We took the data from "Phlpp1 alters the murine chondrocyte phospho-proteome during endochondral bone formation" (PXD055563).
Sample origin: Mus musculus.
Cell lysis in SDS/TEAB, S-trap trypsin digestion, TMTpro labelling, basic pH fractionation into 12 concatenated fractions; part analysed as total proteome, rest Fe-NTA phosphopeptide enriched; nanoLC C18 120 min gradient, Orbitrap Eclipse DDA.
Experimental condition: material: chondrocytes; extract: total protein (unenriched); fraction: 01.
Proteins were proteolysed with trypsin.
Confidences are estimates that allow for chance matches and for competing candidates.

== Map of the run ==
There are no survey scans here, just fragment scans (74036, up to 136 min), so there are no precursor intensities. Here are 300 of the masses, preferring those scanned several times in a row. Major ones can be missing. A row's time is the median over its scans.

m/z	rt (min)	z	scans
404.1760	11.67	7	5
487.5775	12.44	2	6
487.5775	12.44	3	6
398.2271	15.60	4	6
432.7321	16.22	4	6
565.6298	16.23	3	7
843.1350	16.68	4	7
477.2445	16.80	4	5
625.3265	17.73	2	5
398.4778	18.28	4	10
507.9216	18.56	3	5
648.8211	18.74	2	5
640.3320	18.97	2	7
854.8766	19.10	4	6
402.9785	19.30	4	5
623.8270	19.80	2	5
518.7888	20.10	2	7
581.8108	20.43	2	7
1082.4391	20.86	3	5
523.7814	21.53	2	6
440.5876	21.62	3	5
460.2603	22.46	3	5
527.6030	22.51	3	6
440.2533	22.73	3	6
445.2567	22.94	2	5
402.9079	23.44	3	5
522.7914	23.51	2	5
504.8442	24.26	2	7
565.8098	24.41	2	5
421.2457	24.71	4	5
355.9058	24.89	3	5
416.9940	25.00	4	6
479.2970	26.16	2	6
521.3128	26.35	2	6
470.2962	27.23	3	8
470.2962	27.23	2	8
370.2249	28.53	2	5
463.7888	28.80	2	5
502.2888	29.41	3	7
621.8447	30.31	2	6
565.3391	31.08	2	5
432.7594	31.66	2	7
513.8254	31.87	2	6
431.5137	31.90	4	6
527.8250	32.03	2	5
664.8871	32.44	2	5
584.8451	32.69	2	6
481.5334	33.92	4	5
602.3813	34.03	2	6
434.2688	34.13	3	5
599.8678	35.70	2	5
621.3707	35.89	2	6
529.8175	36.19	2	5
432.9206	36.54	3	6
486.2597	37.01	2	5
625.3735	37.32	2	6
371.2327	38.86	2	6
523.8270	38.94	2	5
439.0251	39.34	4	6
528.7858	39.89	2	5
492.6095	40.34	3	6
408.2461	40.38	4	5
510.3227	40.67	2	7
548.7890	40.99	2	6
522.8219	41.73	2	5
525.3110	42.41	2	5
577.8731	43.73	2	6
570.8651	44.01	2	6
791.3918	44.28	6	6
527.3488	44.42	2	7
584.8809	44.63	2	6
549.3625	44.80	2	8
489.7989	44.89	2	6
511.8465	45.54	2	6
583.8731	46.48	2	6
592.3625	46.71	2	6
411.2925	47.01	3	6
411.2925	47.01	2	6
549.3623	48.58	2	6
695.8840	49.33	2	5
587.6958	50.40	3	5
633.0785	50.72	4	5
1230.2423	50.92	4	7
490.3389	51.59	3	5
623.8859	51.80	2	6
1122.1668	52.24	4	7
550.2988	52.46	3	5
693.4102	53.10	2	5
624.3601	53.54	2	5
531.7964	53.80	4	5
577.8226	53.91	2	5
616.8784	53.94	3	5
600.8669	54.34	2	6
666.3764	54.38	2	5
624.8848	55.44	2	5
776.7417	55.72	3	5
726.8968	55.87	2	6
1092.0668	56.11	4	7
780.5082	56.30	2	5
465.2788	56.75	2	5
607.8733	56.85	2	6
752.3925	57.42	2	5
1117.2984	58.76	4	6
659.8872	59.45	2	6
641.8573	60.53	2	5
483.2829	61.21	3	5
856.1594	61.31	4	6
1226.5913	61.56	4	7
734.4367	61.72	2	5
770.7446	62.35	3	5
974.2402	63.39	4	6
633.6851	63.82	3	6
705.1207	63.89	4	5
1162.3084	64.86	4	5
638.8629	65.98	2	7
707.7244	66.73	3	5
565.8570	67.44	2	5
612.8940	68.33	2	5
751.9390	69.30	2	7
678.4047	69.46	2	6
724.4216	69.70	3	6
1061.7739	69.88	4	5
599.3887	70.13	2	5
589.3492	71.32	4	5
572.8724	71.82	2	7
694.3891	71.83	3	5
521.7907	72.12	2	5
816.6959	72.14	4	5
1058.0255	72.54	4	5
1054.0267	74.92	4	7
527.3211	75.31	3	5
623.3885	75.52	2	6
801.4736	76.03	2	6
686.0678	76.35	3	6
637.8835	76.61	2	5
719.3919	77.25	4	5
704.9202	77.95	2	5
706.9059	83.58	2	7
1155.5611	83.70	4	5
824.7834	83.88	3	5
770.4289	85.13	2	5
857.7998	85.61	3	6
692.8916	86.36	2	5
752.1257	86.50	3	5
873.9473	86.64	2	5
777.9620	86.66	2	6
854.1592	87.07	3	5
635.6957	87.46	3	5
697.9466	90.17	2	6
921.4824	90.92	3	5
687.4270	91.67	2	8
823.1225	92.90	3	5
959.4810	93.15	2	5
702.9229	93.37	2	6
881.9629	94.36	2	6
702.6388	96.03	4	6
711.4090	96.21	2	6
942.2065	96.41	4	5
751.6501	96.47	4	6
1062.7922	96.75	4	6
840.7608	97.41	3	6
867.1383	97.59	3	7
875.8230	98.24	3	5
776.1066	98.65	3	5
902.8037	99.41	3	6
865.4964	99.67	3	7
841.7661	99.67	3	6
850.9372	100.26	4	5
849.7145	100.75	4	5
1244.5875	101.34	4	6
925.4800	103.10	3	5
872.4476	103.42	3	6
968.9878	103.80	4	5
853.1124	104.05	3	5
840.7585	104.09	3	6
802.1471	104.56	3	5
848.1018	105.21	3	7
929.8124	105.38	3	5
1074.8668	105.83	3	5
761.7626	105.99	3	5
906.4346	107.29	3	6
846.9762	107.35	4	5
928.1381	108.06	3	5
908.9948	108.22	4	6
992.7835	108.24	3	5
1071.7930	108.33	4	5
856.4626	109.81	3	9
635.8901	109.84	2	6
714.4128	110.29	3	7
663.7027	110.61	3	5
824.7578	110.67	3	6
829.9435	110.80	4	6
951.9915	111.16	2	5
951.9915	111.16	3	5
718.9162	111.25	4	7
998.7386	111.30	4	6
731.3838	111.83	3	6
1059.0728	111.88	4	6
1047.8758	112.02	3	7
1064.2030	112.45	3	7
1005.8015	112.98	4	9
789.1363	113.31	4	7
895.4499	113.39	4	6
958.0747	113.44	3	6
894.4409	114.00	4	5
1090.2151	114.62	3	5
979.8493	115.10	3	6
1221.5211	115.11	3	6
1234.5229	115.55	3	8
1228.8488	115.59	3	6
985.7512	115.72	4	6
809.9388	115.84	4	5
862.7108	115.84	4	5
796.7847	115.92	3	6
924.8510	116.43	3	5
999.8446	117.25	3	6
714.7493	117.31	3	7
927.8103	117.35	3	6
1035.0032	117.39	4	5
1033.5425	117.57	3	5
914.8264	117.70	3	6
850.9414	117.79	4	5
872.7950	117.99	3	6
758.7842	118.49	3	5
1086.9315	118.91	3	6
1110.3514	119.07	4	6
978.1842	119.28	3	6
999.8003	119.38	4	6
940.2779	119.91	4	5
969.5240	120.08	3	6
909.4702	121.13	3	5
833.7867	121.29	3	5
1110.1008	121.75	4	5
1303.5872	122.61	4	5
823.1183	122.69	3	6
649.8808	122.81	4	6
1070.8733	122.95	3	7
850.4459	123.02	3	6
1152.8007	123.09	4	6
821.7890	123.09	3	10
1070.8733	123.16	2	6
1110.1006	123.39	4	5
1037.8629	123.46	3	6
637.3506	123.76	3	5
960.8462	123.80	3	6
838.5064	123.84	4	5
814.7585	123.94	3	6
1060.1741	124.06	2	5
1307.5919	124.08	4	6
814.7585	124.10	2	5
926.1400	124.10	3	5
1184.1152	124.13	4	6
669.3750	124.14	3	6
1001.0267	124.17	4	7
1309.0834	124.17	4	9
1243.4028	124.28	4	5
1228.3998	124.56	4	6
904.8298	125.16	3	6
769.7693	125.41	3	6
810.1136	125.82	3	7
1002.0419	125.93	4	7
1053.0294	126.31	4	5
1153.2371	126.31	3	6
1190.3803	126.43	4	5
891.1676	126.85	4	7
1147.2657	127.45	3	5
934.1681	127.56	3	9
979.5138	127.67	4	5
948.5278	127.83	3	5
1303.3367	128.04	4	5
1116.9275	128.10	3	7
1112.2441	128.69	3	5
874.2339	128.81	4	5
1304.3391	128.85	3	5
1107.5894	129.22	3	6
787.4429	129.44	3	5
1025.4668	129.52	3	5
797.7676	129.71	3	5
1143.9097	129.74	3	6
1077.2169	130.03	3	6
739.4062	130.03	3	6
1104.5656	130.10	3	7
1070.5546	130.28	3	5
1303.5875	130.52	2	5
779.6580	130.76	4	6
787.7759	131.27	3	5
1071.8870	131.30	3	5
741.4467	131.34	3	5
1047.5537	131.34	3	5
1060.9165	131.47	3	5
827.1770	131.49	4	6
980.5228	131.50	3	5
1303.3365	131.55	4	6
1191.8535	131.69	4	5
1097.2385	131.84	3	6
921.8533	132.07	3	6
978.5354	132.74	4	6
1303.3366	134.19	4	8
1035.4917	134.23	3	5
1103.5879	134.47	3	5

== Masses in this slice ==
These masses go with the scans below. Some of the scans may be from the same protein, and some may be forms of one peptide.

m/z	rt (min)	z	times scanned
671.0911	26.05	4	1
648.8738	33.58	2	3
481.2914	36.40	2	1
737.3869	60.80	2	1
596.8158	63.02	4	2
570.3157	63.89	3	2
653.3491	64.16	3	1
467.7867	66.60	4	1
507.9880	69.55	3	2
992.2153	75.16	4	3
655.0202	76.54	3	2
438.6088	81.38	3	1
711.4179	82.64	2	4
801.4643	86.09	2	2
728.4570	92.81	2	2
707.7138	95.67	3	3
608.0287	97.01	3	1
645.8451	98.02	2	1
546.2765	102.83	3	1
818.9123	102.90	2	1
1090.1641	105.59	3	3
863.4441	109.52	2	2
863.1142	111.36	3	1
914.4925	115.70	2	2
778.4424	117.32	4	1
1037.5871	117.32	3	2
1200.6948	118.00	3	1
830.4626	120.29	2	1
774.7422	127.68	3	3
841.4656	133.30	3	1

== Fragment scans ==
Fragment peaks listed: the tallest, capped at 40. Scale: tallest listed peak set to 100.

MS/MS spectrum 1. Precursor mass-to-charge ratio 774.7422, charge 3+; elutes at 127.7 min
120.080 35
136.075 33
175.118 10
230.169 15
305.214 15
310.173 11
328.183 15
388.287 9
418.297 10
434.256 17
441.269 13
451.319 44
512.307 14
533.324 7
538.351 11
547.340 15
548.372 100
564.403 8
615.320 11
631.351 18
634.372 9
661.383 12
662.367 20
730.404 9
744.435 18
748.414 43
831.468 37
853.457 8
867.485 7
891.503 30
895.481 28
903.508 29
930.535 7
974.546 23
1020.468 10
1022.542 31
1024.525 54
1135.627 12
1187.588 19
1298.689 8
Peptide candidates:
* (+304.21)-EISNFEYLMFLNTIAGR: 99%
From: Lipopolysaccharide-responsive and beige-like anchor protein (Lrba, Q9ESE1) (or a close relative)
Identified fragments: 120.080 = imm. F, 136.075 = imm. Y, 175.118 = y1, 305.214 = whole tag, 434.256 = b1, 547.340 = b2, 631.351 = y6, 634.372 = b3, 730.404 = b4-H2O, 744.435 = y7, 748.414 = b4, 867.485 = a5, 891.503 = y8, 895.481 = b5, 1022.542 = y9, 1024.525 = b6, 1135.627 = y10, 1187.588 = b7, 1298.689 = y11

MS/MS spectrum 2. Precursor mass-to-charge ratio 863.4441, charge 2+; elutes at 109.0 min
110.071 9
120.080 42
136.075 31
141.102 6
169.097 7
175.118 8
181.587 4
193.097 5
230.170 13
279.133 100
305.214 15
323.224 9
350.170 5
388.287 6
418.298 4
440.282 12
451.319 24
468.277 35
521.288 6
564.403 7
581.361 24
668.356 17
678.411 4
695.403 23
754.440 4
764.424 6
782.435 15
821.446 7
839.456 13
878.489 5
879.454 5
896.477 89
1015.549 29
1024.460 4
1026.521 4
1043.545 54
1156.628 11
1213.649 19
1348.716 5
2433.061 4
Peptide candidates:
* (+304.21)-YLNSGGFIGYAPY: 99%
From: Procollagen-lysine,2-oxoglutarate 5-dioxygenase 2 (Plod2, Q9R0B9)
Identified fragments: 120.080 = imm. F, 136.075 = imm. Y, 141.102 = AP-CO internal, 169.097 = AP internal, 279.133 = y2, 305.214 = whole tag, 350.170 = y3, 440.282 = a1, 468.277 = b1, 581.361 = b2, 695.403 = b3, 754.440 = a4, 764.424 = b4-H2O, 782.435 = b4, 821.446 = b5-H2O, 839.456 = b5, 879.454 = b6-NH3, 896.477 = b6, 1015.549 = a7, 1026.521 = b7-NH3, 1043.545 = b7, 1156.628 = b8, 1213.649 = b9

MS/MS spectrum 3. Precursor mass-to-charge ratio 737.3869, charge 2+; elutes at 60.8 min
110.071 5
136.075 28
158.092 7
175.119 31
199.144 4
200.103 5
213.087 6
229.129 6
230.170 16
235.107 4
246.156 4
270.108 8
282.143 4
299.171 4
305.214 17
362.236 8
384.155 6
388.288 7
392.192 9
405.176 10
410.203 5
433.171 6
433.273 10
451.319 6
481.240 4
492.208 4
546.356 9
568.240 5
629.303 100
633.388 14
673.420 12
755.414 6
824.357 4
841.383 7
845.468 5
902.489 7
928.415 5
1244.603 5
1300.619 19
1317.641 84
Peptide candidates:
* (+304.21)-GALSPDGYYAR: 99%
From: Procollagen-lysine,2-oxoglutarate 5-dioxygenase 2 (Plod2, Q9R0B9)
Identified fragments: 136.075 = imm. Y, 158.092 = y1-NH3, 175.119 = y1, 213.087 = PD internal, 229.129 = y2-NH3, 235.107 = YA internal, 246.156 = y2, 270.108 = PDG internal, 305.214 = whole tag, 362.236 = b1, 384.155 = GYY internal, 392.192 = y3-NH3, 433.171 = PDGY internal, 433.273 = b2, 546.356 = b3, 629.303 = y5, 633.388 = b4, 824.357 = y7-NH3, 841.383 = y7, 845.468 = b6, 902.489 = b7, 928.415 = y8

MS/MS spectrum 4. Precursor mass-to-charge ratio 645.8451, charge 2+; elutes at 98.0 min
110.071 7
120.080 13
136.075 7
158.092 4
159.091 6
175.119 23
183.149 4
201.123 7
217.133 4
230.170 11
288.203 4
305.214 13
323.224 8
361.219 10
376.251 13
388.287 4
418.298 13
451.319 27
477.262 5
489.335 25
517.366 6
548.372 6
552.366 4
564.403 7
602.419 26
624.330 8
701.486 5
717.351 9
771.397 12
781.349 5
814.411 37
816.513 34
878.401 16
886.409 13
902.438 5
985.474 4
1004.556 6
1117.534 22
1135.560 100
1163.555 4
Peptide candidates:
* (+304.21)-GDFFMTLR: 90%
From: Vacuolar protein sorting-associated protein 16 homolog (Vps16, Q920Q4)
Identified fragments: 120.080 = imm. F, 158.092 = y1-NH3, 175.119 = y1, 288.203 = y2, 305.214 = whole tag, 477.262 = b2, 624.330 = b3, 771.397 = b4, 902.438 = b5, 985.474 = b6-H2O
Another precursor seems to contribute: (+304.21)-AILVDLEPGTM(+15.99)DSVR (3+), giving 361.219 = y3, 489.335 = b2, 602.419 = b3, 701.486 = b4, 781.349 = y7, 816.513 = b5, 878.401 = y8

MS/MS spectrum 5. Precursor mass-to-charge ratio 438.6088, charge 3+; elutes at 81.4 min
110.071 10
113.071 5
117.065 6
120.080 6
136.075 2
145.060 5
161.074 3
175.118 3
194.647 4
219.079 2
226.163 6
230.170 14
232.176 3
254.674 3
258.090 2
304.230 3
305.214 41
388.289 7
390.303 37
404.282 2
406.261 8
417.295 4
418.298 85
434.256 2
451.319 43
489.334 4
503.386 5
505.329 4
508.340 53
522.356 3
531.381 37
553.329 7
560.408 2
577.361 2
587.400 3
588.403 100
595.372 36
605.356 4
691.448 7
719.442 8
Peptide candidates:
* (+304.21)-LLGMSGK(+304.21): 99%
From: Nucleophosmin (Npm1, Q61937)
Identified fragments: 117.065 = SG-CO internal, 145.060 = SG internal, 219.079 = MS internal, 226.163 = y1++, 254.674 = y2++, 305.214 = whole tag, 390.303 = a1, 418.298 = b1, 451.319 = y1, 503.386 = a2, 508.340 = y2, 531.381 = b2, 560.408 = a3, 577.361 = y3-H2O, 588.403 = b3, 595.372 = y3, 691.448 = a4, 719.442 = b4

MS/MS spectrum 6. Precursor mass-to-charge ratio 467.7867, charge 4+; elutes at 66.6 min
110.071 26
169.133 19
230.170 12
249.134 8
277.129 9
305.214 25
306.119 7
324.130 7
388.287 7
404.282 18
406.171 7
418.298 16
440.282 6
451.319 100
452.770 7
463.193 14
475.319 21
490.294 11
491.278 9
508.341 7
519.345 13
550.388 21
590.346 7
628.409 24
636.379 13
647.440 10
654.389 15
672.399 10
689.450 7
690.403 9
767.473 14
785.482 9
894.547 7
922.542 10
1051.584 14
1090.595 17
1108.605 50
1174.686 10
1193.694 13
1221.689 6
Peptide candidates:
* (+304.21)-LTH(+15.99)LHEGLPVK(+304.21): 75%
From: Procollagen-lysine,2-oxoglutarate 5-dioxygenase 2 (Plod2, Q9R0B9), if the peptide is right
Identified fragments: 110.071 = imm. H, 305.214 = whole tag, 306.119 = HEG-H2O internal, 324.130 = HEG internal, 418.298 = b1, 451.319 = y1, 452.770 = b5-H2O++, 519.345 = b2, 550.388 = y2, 647.440 = y3, 654.389 = b3-H2O, 672.399 = b3, 767.473 = b4-H2O, 785.482 = b4, 894.547 = a5, 922.542 = b5, 1051.584 = b6, 1090.595 = b7-H2O, 1108.605 = b7, 1193.694 = a8, 1221.689 = b8

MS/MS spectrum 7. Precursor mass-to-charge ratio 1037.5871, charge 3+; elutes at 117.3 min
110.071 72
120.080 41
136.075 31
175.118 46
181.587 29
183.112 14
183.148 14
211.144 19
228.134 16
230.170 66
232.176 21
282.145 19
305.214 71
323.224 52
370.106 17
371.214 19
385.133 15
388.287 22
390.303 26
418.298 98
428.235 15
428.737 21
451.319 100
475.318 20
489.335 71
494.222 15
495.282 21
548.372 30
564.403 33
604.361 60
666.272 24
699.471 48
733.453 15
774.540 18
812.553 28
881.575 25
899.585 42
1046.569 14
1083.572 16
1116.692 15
Peptide candidates:
* (+304.21)-LAPLLSPPSPDGDSTLESPTGPLLK(+304.21): 90%
From: Inner nuclear membrane protein Man1 (Lemd3, Q9WU40)
Identified fragments: 282.145 = SPP internal, 305.214 = whole tag, 385.133 = PDGD internal, 390.303 = a1, 418.298 = b1, 451.319 = y1, 489.335 = b2, 494.222 = PPSPD internal, 564.403 = y2, 699.471 = b4, 774.540 = y4, 812.553 = b5, 881.575 = b6-H2O, 899.585 = b6, 1116.692 = y8

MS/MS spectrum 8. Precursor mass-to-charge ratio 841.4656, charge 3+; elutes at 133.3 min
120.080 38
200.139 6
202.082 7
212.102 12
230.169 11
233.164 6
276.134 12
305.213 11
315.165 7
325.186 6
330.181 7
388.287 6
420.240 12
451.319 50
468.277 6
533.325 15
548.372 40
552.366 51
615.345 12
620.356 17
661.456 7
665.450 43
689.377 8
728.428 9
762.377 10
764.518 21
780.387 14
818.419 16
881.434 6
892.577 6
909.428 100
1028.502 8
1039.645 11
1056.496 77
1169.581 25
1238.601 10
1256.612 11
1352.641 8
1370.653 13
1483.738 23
Peptide candidates:
* (+304.21)-DISC(+57.02)EFLSNIFQVLTK(+304.21): 99%
From: Protein SAAL1 (Saal1, Q9D2C2)
Identified fragments: 120.080 = imm. F, 202.082 = SN internal, 276.134 = FQ internal, 305.213 = whole tag, 315.165 = LSN internal, 420.240 = b1, 451.319 = y1, 533.325 = b2, 552.366 = y2, 620.356 = b3, 665.450 = y3, 762.377 = b4-H2O, 764.518 = y4, 780.387 = b4, 881.434 = a5, 892.577 = y5, 909.428 = b5, 1028.502 = a6, 1039.645 = y6, 1056.496 = b6, 1169.581 = b7, 1238.601 = b8-H2O, 1256.612 = b8, 1352.641 = b9-H2O, 1370.653 = b9, 1483.738 = b10

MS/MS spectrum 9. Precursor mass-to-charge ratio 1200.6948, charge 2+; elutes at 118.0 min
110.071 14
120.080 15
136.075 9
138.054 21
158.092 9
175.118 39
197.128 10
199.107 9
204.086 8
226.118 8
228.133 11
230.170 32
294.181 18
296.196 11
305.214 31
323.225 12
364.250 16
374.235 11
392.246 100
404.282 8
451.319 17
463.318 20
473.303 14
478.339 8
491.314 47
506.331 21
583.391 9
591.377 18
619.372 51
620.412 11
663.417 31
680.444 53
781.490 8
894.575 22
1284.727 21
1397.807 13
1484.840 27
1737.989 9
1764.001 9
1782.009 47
Peptide candidates:
* (+304.21)-SVQPTVSLGGFEITPPVVLR: 99%
From: Nucleophosmin (Npm1, Q61937)
Identified fragments: 120.080 = imm. F, 158.092 = y1-NH3, 175.118 = y1, 197.128 = PV internal, 199.107 = PT internal, 226.118 = QP internal, 228.133 = VQ internal, 294.181 = PPV internal, 296.196 = PVV internal, 305.214 = whole tag, 364.250 = a1, 392.246 = b1, 463.318 = a2, 473.303 = b2-H2O, 491.314 = b2, 506.331 = PPVVL internal, 583.391 = y5, 591.377 = a3, 619.372 = b3, 663.417 = y6-NH3, 680.444 = y6, 781.490 = y7, 894.575 = y8, 1284.727 = y12, 1397.807 = y13, 1484.840 = y14, 1764.001 = y17-H2O, 1782.009 = y17

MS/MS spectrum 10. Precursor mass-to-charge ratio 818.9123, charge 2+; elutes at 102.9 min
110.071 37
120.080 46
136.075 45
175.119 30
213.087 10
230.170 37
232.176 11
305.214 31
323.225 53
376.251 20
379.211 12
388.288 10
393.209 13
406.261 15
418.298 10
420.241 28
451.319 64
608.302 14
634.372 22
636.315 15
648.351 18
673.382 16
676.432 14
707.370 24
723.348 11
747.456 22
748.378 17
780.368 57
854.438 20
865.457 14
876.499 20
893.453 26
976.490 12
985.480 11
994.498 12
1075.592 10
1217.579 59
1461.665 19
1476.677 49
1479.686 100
Peptide candidates:
* (+304.21)-DMGVFMYISNR: 99%
From: Procollagen-lysine,2-oxoglutarate 5-dioxygenase 2 (Plod2, Q9R0B9)
Identified fragments: 120.080 = imm. F, 136.075 = imm. Y, 175.119 = y1, 305.214 = whole tag, 420.241 = b1, 608.302 = b3, 707.370 = b4, 854.438 = b5, 985.480 = b6, 1217.579 = y10

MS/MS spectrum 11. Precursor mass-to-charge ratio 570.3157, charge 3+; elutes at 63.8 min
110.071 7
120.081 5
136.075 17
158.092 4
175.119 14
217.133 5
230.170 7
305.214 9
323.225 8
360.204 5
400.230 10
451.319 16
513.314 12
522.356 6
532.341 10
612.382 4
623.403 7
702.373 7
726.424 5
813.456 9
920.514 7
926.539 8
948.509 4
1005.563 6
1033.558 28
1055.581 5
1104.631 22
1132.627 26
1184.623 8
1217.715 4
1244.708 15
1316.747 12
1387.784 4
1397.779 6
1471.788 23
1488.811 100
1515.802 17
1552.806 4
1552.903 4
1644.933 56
Peptide candidates:
* (+304.21)-REELSNVLAAM(+15.99)R: 99%
From: Large ribosomal subunit protein eL36 (Rpl36, P47964)
Identified fragments: 158.092 = y1-NH3, 175.119 = y1, 305.214 = whole tag, 360.204 = b3++, 400.230 = y4-CH4SO, 513.314 = y5-CH4SO, 612.382 = y6-CH4SO, 702.373 = b3-NH3, 726.424 = y7-CH4SO, 813.456 = y8-CH4SO, 926.539 = y9-CH4SO, 1005.563 = a6, 1033.558 = b6, 1055.581 = y10-CH4SO, 1104.631 = a7, 1132.627 = b7, 1184.623 = y11-CH4SO, 1316.747 = b9, 1387.784 = b10

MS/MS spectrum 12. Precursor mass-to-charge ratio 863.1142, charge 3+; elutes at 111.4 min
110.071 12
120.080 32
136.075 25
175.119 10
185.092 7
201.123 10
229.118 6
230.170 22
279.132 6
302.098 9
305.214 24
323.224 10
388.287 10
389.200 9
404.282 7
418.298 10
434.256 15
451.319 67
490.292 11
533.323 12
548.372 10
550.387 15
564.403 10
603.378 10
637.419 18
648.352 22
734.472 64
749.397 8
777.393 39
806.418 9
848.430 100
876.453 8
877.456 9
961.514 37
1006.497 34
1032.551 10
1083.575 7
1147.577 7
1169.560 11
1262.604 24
Peptide candidates:
* (+304.21)-EVDEALADDLEDSFPSVK(+304.21): 99%
From: Protein SAAL1 (Saal1, Q9D2C2)
Identified fragments: 120.080 = imm. F, 185.092 = PS internal, 201.123 = DL-CO internal, 229.118 = DL internal, 302.098 = ADD internal, 305.214 = whole tag, 434.256 = b1, 451.319 = y1, 533.323 = b2, 550.387 = y2, 637.419 = y3, 648.352 = b3, 734.472 = y4, 749.397 = a4, 777.393 = b4, 848.430 = b5, 961.514 = b6, 1032.551 = b7, 1147.577 = b8, 1262.604 = b9

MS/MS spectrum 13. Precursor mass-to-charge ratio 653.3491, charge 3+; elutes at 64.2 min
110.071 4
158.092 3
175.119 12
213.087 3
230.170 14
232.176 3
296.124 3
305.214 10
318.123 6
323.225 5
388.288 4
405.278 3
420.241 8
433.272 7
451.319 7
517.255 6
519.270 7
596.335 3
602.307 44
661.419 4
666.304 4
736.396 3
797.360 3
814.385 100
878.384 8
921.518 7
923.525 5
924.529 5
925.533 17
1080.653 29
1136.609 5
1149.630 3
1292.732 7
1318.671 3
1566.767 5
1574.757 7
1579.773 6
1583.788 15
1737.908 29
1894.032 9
Peptide candidates:
* (+304.21)-DK(+304.21)LDPDM(+15.99)ALC(+57.02)R: 99%
From: Procollagen-lysine,2-oxoglutarate 5-dioxygenase 2 (Plod2, Q9R0B9)
Identified fragments: 158.092 = y1-NH3, 175.119 = y1, 305.214 = whole tag, 318.123 = y2-NH3, 420.241 = b1, 519.270 = y4, 602.307 = y5-CH4SO, 666.304 = y5, 814.385 = y7-CH4SO, 878.384 = y7, 1080.653 = b4, 1292.732 = b6

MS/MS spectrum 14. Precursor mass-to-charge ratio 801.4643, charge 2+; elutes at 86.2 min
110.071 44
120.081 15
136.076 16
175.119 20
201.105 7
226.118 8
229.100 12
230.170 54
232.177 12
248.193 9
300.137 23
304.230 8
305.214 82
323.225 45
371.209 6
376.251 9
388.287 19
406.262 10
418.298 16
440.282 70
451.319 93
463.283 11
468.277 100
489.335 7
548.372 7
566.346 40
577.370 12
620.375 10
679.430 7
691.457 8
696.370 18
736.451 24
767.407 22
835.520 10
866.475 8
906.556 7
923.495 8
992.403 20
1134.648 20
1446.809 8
Peptide candidates:
* (+304.21)-YPMAVGLN(+0.98)K(+304.21): 99%
From: Large ribosomal subunit protein eL36 (Rpl36, P47964)
Identified fragments: 136.076 = imm. Y, 201.105 = PM-CO internal, 229.100 = PM internal, 300.137 = PMA internal, 305.214 = whole tag, 440.282 = a1, 451.319 = y1, 468.277 = b1, 566.346 = y2, 679.430 = y3, 696.370 = b3, 736.451 = y4, 767.407 = b4, 835.520 = y5, 866.475 = b5, 906.556 = y6, 923.495 = b6, 1134.648 = y8

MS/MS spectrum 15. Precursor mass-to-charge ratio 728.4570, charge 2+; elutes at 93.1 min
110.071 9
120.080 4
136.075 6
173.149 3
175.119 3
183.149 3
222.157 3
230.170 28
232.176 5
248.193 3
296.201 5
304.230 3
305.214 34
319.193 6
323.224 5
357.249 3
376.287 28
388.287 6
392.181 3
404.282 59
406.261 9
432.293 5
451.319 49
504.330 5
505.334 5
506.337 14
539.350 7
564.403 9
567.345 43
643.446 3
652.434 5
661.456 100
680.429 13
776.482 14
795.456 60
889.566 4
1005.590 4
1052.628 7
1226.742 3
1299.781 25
Peptide candidates:
* (+304.21)-VYIDPLK(+304.21): 99%
From: Procollagen-lysine,2-oxoglutarate 5-dioxygenase 2 (Plod2, Q9R0B9)
Identified fragments: 136.075 = imm. Y, 305.214 = whole tag, 376.287 = a1, 392.181 = YID internal, 404.282 = b1, 451.319 = y1, 539.350 = a2, 564.403 = y2, 567.345 = b2, 643.446 = y3-H2O, 652.434 = a3, 661.456 = y3, 680.429 = b3, 776.482 = y4, 795.456 = b4, 889.566 = y5, 1005.590 = b6, 1052.628 = y6

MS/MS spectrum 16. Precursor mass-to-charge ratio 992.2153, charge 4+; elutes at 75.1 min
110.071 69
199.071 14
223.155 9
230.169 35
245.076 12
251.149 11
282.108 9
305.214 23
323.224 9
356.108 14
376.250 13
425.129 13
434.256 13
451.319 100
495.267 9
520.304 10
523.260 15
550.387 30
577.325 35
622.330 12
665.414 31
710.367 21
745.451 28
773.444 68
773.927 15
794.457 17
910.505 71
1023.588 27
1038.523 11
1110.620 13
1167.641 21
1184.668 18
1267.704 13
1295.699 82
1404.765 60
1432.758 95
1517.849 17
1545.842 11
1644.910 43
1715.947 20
Peptide candidates:
* (+304.21)-C(+47.98)GSGPVHISGQHLVAVEEDAESEDEDEEDVK(+304.21): 25%
From: Nucleophosmin (Npm1, Q61937), if the peptide is right
Identified fragments: 110.071 = imm. H, 305.214 = whole tag, 451.319 = y1, 550.387 = y2, 665.414 = y3, 794.457 = y4, 1038.523 = y6

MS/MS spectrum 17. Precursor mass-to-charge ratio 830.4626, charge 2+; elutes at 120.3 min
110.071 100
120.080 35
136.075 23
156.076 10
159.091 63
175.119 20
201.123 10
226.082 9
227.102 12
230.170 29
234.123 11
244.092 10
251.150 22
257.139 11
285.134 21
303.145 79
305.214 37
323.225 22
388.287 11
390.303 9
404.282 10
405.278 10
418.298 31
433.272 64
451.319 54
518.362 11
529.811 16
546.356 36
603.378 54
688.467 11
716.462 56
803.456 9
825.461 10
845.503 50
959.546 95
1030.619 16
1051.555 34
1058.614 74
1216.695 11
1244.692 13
Peptide candidates:
* (+304.21)-QIGLENVWLHF: 99%
From: Procollagen-lysine,2-oxoglutarate 5-dioxygenase 2 (Plod2, Q9R0B9)
Identified fragments: 110.071 = imm. H, 120.080 = imm. F, 159.091 = imm. W, 226.082 = EN-H2O internal, 244.092 = EN internal, 251.150 = LH internal, 285.134 = y2-H2O, 303.145 = y2, 305.214 = whole tag, 405.278 = a1, 433.272 = b1, 518.362 = a2, 546.356 = b2, 603.378 = b3, 688.467 = a4, 716.462 = b4, 845.503 = b5, 959.546 = b6, 1030.619 = a7, 1058.614 = b7, 1216.695 = a8, 1244.692 = b8

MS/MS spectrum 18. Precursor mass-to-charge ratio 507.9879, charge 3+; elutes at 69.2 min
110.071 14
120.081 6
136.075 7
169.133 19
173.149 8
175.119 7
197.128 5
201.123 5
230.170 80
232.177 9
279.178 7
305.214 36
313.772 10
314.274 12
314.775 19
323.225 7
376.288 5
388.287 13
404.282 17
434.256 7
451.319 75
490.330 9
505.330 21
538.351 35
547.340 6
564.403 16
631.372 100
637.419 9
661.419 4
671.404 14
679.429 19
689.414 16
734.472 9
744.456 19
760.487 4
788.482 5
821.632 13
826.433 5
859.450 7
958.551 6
Peptide candidates:
* (+304.21)-VTPSVPVSK(+304.21): 99%
From: Lipopolysaccharide-responsive and beige-like anchor protein (Lrba, Q9ESE1)
Identified fragments: 305.214 = whole tag, 376.288 = a1, 404.282 = b1, 451.319 = y1, 505.330 = b2, 538.351 = y2, 637.419 = y3, 661.419 = a4, 671.404 = b4-H2O, 689.414 = b4, 734.472 = y4, 760.487 = a5, 788.482 = b5

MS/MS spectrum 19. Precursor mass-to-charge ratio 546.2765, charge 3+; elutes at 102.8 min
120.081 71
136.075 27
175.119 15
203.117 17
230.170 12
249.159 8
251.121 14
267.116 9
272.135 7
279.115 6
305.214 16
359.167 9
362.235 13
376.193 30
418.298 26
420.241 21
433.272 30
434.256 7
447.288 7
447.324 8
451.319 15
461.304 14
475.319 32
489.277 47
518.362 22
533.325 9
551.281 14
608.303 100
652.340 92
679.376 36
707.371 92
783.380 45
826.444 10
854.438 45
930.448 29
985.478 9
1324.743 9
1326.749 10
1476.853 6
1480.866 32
The same neutral mass as scan 10, at another charge and at about the same time. Recurring here: that scan's b1, b3, b4, b5, b6 and y1.
Peptide candidates:
* (+304.21)-DMGVFMYISNR: 99%
From: Procollagen-lysine,2-oxoglutarate 5-dioxygenase 2 (Plod2, Q9R0B9)
Identified fragments: 120.081 = imm. F, 136.075 = imm. Y, 175.119 = y1, 251.121 = FM-CO internal, 272.135 = y2-NH3, 279.115 = FM internal, 305.214 = whole tag, 359.167 = y3-NH3, 376.193 = y3, 420.241 = b1, 489.277 = y4, 551.281 = b2, 608.303 = b3, 652.340 = y5, 679.376 = a4, 707.371 = b4, 783.380 = y6, 826.444 = a5, 854.438 = b5, 930.448 = y7, 985.478 = b6

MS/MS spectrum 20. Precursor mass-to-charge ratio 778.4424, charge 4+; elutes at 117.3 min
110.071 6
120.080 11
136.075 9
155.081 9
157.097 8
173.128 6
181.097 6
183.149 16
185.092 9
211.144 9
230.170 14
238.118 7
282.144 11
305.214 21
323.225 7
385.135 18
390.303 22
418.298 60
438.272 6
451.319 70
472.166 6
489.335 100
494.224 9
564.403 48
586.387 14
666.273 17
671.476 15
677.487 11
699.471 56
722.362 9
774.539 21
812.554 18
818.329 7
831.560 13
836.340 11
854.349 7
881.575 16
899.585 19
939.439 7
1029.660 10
Same neutral mass as scan 7, in a different charge state and at about the same time. The peaks in common include scan 7's b1, b2, b4, b5, b6, y1, y2 and y4.
Peptide candidates:
* (+304.21)-LAPLLSPPSPDGDSTLESPTGPLLK(+304.21): 99%
From: Inner nuclear membrane protein Man1 (Lemd3, Q9WU40)
Identified fragments: 155.081 = GP internal, 157.097 = SP-CO internal, 183.149 = PL-CO internal, 185.092 = SP internal, 211.144 = PL internal, 282.144 = SPP internal, 305.214 = whole tag, 385.135 = PDGD internal, 390.303 = a1, 418.298 = b1, 451.319 = y1, 472.166 = PDGDS internal, 489.335 = b2, 494.224 = PPSPD internal, 564.403 = y2, 586.387 = b3, 671.476 = a4, 677.487 = y3, 699.471 = b4, 774.539 = y4, 812.554 = b5, 831.560 = y5, 881.575 = b6-H2O, 899.585 = b6, 1029.660 = y7

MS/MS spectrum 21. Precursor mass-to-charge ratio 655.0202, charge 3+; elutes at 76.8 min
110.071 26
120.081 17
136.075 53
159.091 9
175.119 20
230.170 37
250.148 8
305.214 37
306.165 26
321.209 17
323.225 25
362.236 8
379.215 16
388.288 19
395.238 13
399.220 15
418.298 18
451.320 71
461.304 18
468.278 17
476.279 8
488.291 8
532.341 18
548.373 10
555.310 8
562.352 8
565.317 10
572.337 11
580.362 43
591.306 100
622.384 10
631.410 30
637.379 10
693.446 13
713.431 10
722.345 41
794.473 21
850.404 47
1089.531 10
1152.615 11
Peptide candidates:
* (+304.21)-GNDMQVGTYIEK(+304.21): 99%
From: NADH-ubiquinone oxidoreductase 75 kDa subunit, mitochondrial (Ndufs1, Q91VD9)
Identified fragments: 136.075 = imm. Y, 305.214 = whole tag, 362.236 = b1, 451.320 = y1, 476.279 = b2, 562.352 = y2-H2O, 580.362 = y2, 591.306 = b3, 693.446 = y3, 722.345 = b4, 850.404 = b5, 1089.531 = b8-H2O

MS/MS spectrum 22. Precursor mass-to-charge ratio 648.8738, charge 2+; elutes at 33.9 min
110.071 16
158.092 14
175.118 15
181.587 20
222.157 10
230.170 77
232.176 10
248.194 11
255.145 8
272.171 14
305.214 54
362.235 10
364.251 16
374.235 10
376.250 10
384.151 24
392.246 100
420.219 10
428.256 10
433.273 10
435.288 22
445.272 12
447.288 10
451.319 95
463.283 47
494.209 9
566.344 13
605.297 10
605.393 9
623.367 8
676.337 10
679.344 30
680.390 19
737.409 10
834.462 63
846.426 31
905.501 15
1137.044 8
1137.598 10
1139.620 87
Peptide candidates:
* (+304.21)-SAPGGGN(+0.98)K(+304.21): 99%
From: Nucleophosmin (Npm1, Q61937)
Identified fragments: 305.214 = whole tag, 364.251 = a1, 384.151 = PGGGN(+0.98) internal, 392.246 = b1, 435.288 = a2, 445.272 = b2-H2O, 451.319 = y1, 463.283 = b2, 566.344 = y2, 623.367 = y3, 680.390 = y4, 737.409 = y5, 834.462 = y6, 846.426 = b7, 905.501 = y7

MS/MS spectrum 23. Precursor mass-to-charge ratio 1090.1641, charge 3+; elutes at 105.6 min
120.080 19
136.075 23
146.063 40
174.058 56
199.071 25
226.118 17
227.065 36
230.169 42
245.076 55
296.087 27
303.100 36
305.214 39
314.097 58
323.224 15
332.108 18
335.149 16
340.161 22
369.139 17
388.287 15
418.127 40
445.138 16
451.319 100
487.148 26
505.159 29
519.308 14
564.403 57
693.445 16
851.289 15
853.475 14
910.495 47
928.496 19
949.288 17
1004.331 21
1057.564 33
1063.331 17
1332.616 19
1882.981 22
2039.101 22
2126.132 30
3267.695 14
Peptide candidates:
* (+42.01)-MEDSMDM(+15.99)NMSPLRPQNYLFGC(+57.02)ELK(+304.21): 55%
* (+42.01)-MEDSMDMNM(+15.99)SPLRPQNYLFGC(+57.02)ELK(+304.21): 25%
* (+42.01)-MEDSM(+15.99)DMNMSPLRPQNYLFGC(+57.02)ELK(+304.21): 20%
Too few site-determining ions to place the modification firmly.
From: a variant or close relative of Nucleophosmin (Npm1, Q61937)
Identified fragments (top candidate): 120.080 = imm. F, 136.075 = imm. Y, 146.063 = a1, 174.058 = b1, 226.118 = PQ internal, 227.065 = ED-H2O internal, 245.076 = ED internal, 303.100 = b2, 305.214 = whole tag, 314.097 = EDS-H2O internal, 332.108 = EDS internal, 340.161 = PQN internal, 418.127 = b3, 451.319 = y1, 487.148 = b4-H2O, 505.159 = b4, 564.403 = y2, 693.445 = y3, 853.475 = y4, 910.495 = y5, 1057.564 = y6, 2039.101 = y14, 2126.132 = y15

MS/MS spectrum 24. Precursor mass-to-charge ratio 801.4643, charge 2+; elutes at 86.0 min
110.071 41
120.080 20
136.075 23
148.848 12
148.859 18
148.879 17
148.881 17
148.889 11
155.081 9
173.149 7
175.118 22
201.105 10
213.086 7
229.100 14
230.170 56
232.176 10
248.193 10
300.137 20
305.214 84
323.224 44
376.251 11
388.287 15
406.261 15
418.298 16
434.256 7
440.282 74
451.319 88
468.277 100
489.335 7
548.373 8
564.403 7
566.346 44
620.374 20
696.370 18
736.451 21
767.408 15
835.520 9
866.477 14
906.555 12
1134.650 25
The same precursor as scan 14 and at about the same time. The peaks in common include that scan's b4, b5, y1, y2, y4, y5, y6 and y8.
Peptide candidates:
* (+304.21)-YPMAVGLN(+0.98)K(+304.21): 99%
From: Large ribosomal subunit protein eL36 (Rpl36, P47964)
Identified fragments: 136.075 = imm. Y, 201.105 = PM-CO internal, 229.100 = PM internal, 300.137 = PMA internal, 305.214 = whole tag, 440.282 = a1, 451.319 = y1, 468.277 = b1, 566.346 = y2, 696.370 = b3, 736.451 = y4, 767.408 = b4, 835.520 = y5, 866.477 = b5, 906.555 = y6, 1134.650 = y8

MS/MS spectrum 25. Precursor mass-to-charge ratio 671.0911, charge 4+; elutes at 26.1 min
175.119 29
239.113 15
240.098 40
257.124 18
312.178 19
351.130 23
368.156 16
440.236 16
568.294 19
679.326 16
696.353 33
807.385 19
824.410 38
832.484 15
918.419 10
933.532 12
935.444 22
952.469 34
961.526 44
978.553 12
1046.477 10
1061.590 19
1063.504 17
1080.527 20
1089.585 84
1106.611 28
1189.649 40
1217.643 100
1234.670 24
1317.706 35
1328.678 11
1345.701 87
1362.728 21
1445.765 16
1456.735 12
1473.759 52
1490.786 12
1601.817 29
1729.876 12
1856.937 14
Peptide candidates:
* (+304.21)-LREEEQQQQQQQQQQQHR: 99%
From: Inner nuclear membrane protein Man1 (Lemd3, Q9WU40)
Identified fragments: 175.119 = y1, 257.124 = QQ internal, 312.178 = y2, 440.236 = y3, 568.294 = y4, 679.326 = y5-NH3, 696.353 = y5, 807.385 = y6-NH3, 824.410 = y6, 832.484 = b4, 933.532 = a5, 935.444 = y7-NH3, 952.469 = y7, 961.526 = b5, 1061.590 = a6, 1063.504 = y8-NH3, 1080.527 = y8, 1089.585 = b6, 1189.649 = a7, 1217.643 = b7, 1317.706 = a8, 1328.678 = b8-NH3, 1345.701 = b8, 1445.765 = a9, 1456.735 = b9-NH3, 1473.759 = b9, 1601.817 = b10, 1729.876 = b11

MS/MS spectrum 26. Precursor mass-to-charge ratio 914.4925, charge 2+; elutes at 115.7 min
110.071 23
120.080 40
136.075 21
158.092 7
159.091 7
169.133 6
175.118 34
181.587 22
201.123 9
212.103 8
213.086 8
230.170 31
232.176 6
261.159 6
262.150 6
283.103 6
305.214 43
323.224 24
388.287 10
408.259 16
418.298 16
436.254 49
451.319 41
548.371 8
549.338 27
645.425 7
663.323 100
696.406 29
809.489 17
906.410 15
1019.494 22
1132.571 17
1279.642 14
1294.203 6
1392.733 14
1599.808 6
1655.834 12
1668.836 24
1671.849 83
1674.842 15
Peptide candidates:
* (+304.21)-MLFLLGADGGC(+57.02)ITR: 99%
From: NADH-ubiquinone oxidoreductase 75 kDa subunit, mitochondrial (Ndufs1, Q91VD9)
Identified fragments: 120.080 = imm. F, 158.092 = y1-NH3, 175.118 = y1, 261.159 = LF internal, 305.214 = whole tag, 408.259 = a1, 436.254 = b1, 549.338 = b2, 663.323 = y6, 696.406 = b3, 809.489 = b4, 906.410 = y9, 1019.494 = y10, 1132.571 = y11, 1279.642 = y12, 1392.733 = y13

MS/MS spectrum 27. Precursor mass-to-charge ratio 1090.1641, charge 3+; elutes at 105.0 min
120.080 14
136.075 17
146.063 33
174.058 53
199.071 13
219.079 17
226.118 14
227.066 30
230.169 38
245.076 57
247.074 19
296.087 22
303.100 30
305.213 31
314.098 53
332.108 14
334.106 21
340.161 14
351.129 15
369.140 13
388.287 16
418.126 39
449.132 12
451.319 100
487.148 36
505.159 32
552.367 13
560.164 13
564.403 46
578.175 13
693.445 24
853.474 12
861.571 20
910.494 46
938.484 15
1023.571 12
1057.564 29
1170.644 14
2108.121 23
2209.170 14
Peptide candidates:
* (+42.01)-MEDSMDM(+15.99)NMSPLRPQNYLFGC(+57.02)ELK(+304.21): 45%
* (+42.01)-MEDSMDMNM(+15.99)SPLRPQNYLFGC(+57.02)ELK(+304.21): 35%
* (+42.01)-MEDSM(+15.99)DMNMSPLRPQNYLFGC(+57.02)ELK(+304.21): 10%
Too few site-determining ions to place the modification firmly.
From: a variant or close relative of Nucleophosmin (Npm1, Q61937)
Identified fragments (top candidate): 120.080 = imm. F, 136.075 = imm. Y, 146.063 = a1, 174.058 = b1, 219.079 = SM internal, 226.118 = PQ internal, 227.066 = ED-H2O internal, 245.076 = ED internal, 247.074 = MD internal, 303.100 = b2, 305.213 = whole tag, 314.098 = EDS-H2O internal, 332.108 = EDS internal, 334.106 = DSM internal, 340.161 = PQN internal, 418.126 = b3, 449.132 = DSMD internal, 451.319 = y1, 487.148 = b4-H2O, 505.159 = b4, 564.403 = y2, 693.445 = y3, 853.474 = y4, 910.494 = y5, 1057.564 = y6, 1170.644 = y7, 2108.121 = y15-H2O

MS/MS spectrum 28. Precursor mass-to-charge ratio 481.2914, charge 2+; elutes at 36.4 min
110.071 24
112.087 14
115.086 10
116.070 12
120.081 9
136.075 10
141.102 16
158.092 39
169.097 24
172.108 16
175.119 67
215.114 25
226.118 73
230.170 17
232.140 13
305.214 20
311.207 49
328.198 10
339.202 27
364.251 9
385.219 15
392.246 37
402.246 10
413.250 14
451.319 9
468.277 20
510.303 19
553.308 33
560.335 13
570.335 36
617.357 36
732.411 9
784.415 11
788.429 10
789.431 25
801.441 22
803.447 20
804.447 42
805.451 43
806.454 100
Peptide candidates:
* (+304.21)-SPAGLGR: 98%
From: Inner nuclear membrane protein Man1 (Lemd3, Q9WU40)
Identified fragments: 112.087 = imm. R-NH3, 158.092 = y1-NH3, 175.119 = y1, 215.114 = y2-NH3, 226.118 = PAG internal, 232.140 = y2, 305.214 = whole tag, 328.198 = y3-NH3, 339.202 = PAGL internal, 364.251 = a1, 385.219 = y4-NH3, 392.246 = b1, 402.246 = y4, 553.308 = y6-NH3, 560.335 = b3, 570.335 = y6, 617.357 = b4

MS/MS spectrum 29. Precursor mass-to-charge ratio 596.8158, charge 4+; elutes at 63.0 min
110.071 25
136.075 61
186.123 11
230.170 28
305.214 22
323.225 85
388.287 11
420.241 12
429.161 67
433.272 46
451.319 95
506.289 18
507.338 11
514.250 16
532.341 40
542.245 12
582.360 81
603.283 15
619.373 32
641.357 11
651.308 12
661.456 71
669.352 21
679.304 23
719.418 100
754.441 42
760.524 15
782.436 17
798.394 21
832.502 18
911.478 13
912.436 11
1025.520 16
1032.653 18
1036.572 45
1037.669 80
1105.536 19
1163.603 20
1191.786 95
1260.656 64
Peptide candidates:
* (+304.21)-ISGGYENVPTDDIHMK(+304.21): 99%
From: Procollagen-lysine,2-oxoglutarate 5-dioxygenase 2 (Plod2, Q9R0B9)
Identified fragments: 110.071 = imm. H, 136.075 = imm. Y, 305.214 = whole tag, 429.161 = PTDD internal, 451.319 = y1, 542.245 = PTDDI internal, 582.360 = y2, 619.373 = b4, 679.304 = PTDDIH internal, 719.418 = y3, 754.441 = a5, 782.436 = b5, 832.502 = y4, 911.478 = b6, 1025.520 = b7, 1163.603 = y7, 1260.656 = y8

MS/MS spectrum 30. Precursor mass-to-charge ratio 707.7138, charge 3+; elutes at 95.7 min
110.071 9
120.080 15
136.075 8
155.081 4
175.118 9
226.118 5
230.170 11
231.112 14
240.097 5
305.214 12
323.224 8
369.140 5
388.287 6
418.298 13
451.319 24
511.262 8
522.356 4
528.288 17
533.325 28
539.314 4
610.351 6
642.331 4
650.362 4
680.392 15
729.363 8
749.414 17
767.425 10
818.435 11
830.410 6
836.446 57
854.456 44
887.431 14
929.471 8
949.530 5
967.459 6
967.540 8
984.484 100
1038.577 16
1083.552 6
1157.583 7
Peptide candidates:
* (+304.21)-IDFSSIAVPGTSNPQQR: 99%
From: Protein DDI1 homolog 2 (Ddi2, A2ADY9)
Identified fragments: 120.080 = imm. F, 155.081 = PG internal, 175.118 = y1, 226.118 = PQ internal, 305.214 = whole tag, 418.298 = b1, 511.262 = y4-NH3, 528.288 = y4, 533.325 = b2, 642.331 = y5, 680.392 = b3, 729.363 = y6, 749.414 = b4-H2O, 767.425 = b4, 830.410 = y7, 836.446 = b5-H2O, 854.456 = b5, 887.431 = y8, 949.530 = b6-H2O, 967.459 = y9-NH3, 967.540 = b6, 984.484 = y9, 1038.577 = b7, 1083.552 = y10

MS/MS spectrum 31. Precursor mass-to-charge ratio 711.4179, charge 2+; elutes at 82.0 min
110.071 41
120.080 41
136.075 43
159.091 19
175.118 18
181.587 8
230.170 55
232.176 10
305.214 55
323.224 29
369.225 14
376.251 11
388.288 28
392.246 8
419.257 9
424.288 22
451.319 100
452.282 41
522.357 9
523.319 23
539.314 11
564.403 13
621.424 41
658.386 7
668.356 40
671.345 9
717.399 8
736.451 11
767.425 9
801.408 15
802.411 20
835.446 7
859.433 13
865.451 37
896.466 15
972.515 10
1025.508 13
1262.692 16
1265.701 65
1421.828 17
Peptide candidates:
* (+304.21)-FAYDGLK(+304.21): 99%
From: NADH-ubiquinone oxidoreductase 75 kDa subunit, mitochondrial (Ndufs1, Q91VD9)
Identified fragments: 120.080 = imm. F, 136.075 = imm. Y, 305.214 = whole tag, 424.288 = a1, 451.319 = y1, 452.282 = b1, 523.319 = b2, 564.403 = y2, 621.424 = y3, 658.386 = a3, 736.451 = y4, 801.408 = b4, 1421.828 = parent
Another precursor seems to contribute: (+304.21)-SFEVEEIEPPNSTPPR (3+), giving 175.118 = y1, 369.225 = y3, 539.314 = b2, 668.356 = b3, 671.345 = y6, 767.425 = b4, 865.451 = y8, 896.466 = b5, 1025.508 = b6

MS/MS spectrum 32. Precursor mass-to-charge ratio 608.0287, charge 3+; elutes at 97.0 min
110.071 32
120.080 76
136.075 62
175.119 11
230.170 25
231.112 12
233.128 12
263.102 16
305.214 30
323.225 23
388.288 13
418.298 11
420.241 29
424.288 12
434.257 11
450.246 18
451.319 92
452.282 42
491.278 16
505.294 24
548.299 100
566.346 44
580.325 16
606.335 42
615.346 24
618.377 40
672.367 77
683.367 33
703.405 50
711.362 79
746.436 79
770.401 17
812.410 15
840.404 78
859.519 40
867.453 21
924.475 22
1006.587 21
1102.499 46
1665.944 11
Peptide candidates:
* (+304.21)-EALQLFIHN(+0.98)K(+304.21): 99%
From: Procollagen-lysine,2-oxoglutarate 5-dioxygenase 2 (Plod2, Q9R0B9)
Identified fragments: 110.071 = imm. H, 120.080 = imm. F, 305.214 = whole tag, 434.257 = b1, 451.319 = y1, 505.294 = b2, 566.346 = y2, 618.377 = b3, 703.405 = y3, 746.436 = b4, 859.519 = b5, 1006.587 = b6

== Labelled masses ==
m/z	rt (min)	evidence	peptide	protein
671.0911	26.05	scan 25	(+304.21)-LREEEQQQQQQQQQQQHR	Lemd3
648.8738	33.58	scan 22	(+304.21)-SAPGGGN(+0.98)K(+304.21)	Npm1
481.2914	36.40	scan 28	(+304.21)-SPAGLGR	Lemd3
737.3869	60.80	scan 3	(+304.21)-GALSPDGYYAR	Plod2
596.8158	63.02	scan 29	(+304.21)-ISGGYENVPTDDIHMK(+304.21)	Plod2
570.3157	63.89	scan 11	(+304.21)-REELSNVLAAM(+15.99)R	Rpl36
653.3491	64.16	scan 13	(+304.21)-DK(+304.21)LDPDM(+15.99)ALC(+57.02)R	Plod2
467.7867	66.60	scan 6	(+304.21)-LTH(+15.99)LHEGLPVK(+304.21) (uncertain)	Plod2, if the peptide is right
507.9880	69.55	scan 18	(+304.21)-VTPSVPVSK(+304.21)	Lrba
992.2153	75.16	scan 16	(+304.21)-C(+47.98)GSGPVHISGQHLVAVEEDAESEDEDEEDVK(+304.21) (only a guess)	Npm1, if the peptide is right
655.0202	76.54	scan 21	(+304.21)-GNDMQVGTYIEK(+304.21)	Ndufs1
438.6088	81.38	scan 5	(+304.21)-LLGMSGK(+304.21)	Npm1
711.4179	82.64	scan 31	(+304.21)-FAYDGLK(+304.21)	Ndufs1
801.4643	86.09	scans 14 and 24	(+304.21)-YPMAVGLN(+0.98)K(+304.21)	Rpl36
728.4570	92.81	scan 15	(+304.21)-VYIDPLK(+304.21)	Plod2
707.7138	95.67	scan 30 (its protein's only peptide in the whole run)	(+304.21)-IDFSSIAVPGTSNPQQR	Ddi2 (rests on one peptide)
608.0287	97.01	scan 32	(+304.21)-EALQLFIHN(+0.98)K(+304.21)	Plod2
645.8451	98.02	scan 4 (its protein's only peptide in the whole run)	(+304.21)-GDFFMTLR	Vps16 (rests on one peptide)
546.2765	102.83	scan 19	(+304.21)-DMGVFMYISNR	Plod2
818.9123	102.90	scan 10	(+304.21)-DMGVFMYISNR	Plod2
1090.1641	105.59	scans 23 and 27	(+42.01)-MEDSMDM(+15.99)NMSPLRPQNYLFGC(+57.02)ELK(+304.21) (site uncertain)	a variant or close relative of Npm1
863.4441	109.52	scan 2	(+304.21)-YLNSGGFIGYAPY	Plod2
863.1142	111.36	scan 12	(+304.21)-EVDEALADDLEDSFPSVK(+304.21)	Saal1
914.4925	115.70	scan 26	(+304.21)-MLFLLGADGGC(+57.02)ITR	Ndufs1
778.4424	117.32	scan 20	(+304.21)-LAPLLSPPSPDGDSTLESPTGPLLK(+304.21)	Lemd3
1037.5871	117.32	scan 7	(+304.21)-LAPLLSPPSPDGDSTLESPTGPLLK(+304.21)	Lemd3
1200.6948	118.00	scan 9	(+304.21)-SVQPTVSLGGFEITPPVVLR	Npm1
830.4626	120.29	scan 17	(+304.21)-QIGLENVWLHF	Plod2
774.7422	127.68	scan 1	(+304.21)-EISNFEYLMFLNTIAGR	Lrba (or a close relative)
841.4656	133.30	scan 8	(+304.21)-DISC(+57.02)EFLSNIFQVLTK(+304.21)	Saal1

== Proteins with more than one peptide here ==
- Scans 1 and 18: 2 peptides of Lipopolysaccharide-responsive and beige-like anchor protein (Lrba, Q9ESE1). These scans cover residues 1669-1677 and 2212-2228 of its 2856 residues. 1 of the peptides could also come from a close relative.
- Scans 2, 3, 10, 13, 15, 17, 19, 29 and 32: 8 peptides of Procollagen-lysine,2-oxoglutarate 5-dioxygenase 2 (Plod2, Q9R0B9). These scans cover residues 163-175, 198-204, 326-335, 430-440, 485-495, 499-509 and 599-625 of its 737 residues. Scan 6 may belong here too.
- Scans 5, 9, 22, 23 and 27: 4 peptides of Nucleophosmin (Npm1, Q61937) or of its close relatives. Scan 16 may belong here too.
- Scans 7, 20, 25 and 28: 3 peptides of Inner nuclear membrane protein Man1 (Lemd3, Q9WU40). These scans cover residues 47-64, 98-104 and 374-398 of its 921 residues.
- Scans 8 and 12: 2 peptides of Protein SAAL1 (Saal1, Q9D2C2). These scans cover residues 398-413 and 454-471 of its 474 residues.
- Scans 11, 14 and 24: 2 peptides of Large ribosomal subunit protein eL36 (Rpl36, P47964). These scans cover residues 5-13 and 87-98 of its 105 residues.
- Scans 21, 26 and 31: 3 peptides of NADH-ubiquinone oxidoreductase 75 kDa subunit, mitochondrial (Ndufs1, Q91VD9). These scans cover residues 201-212, 292-298 and 544-557 of its 727 residues.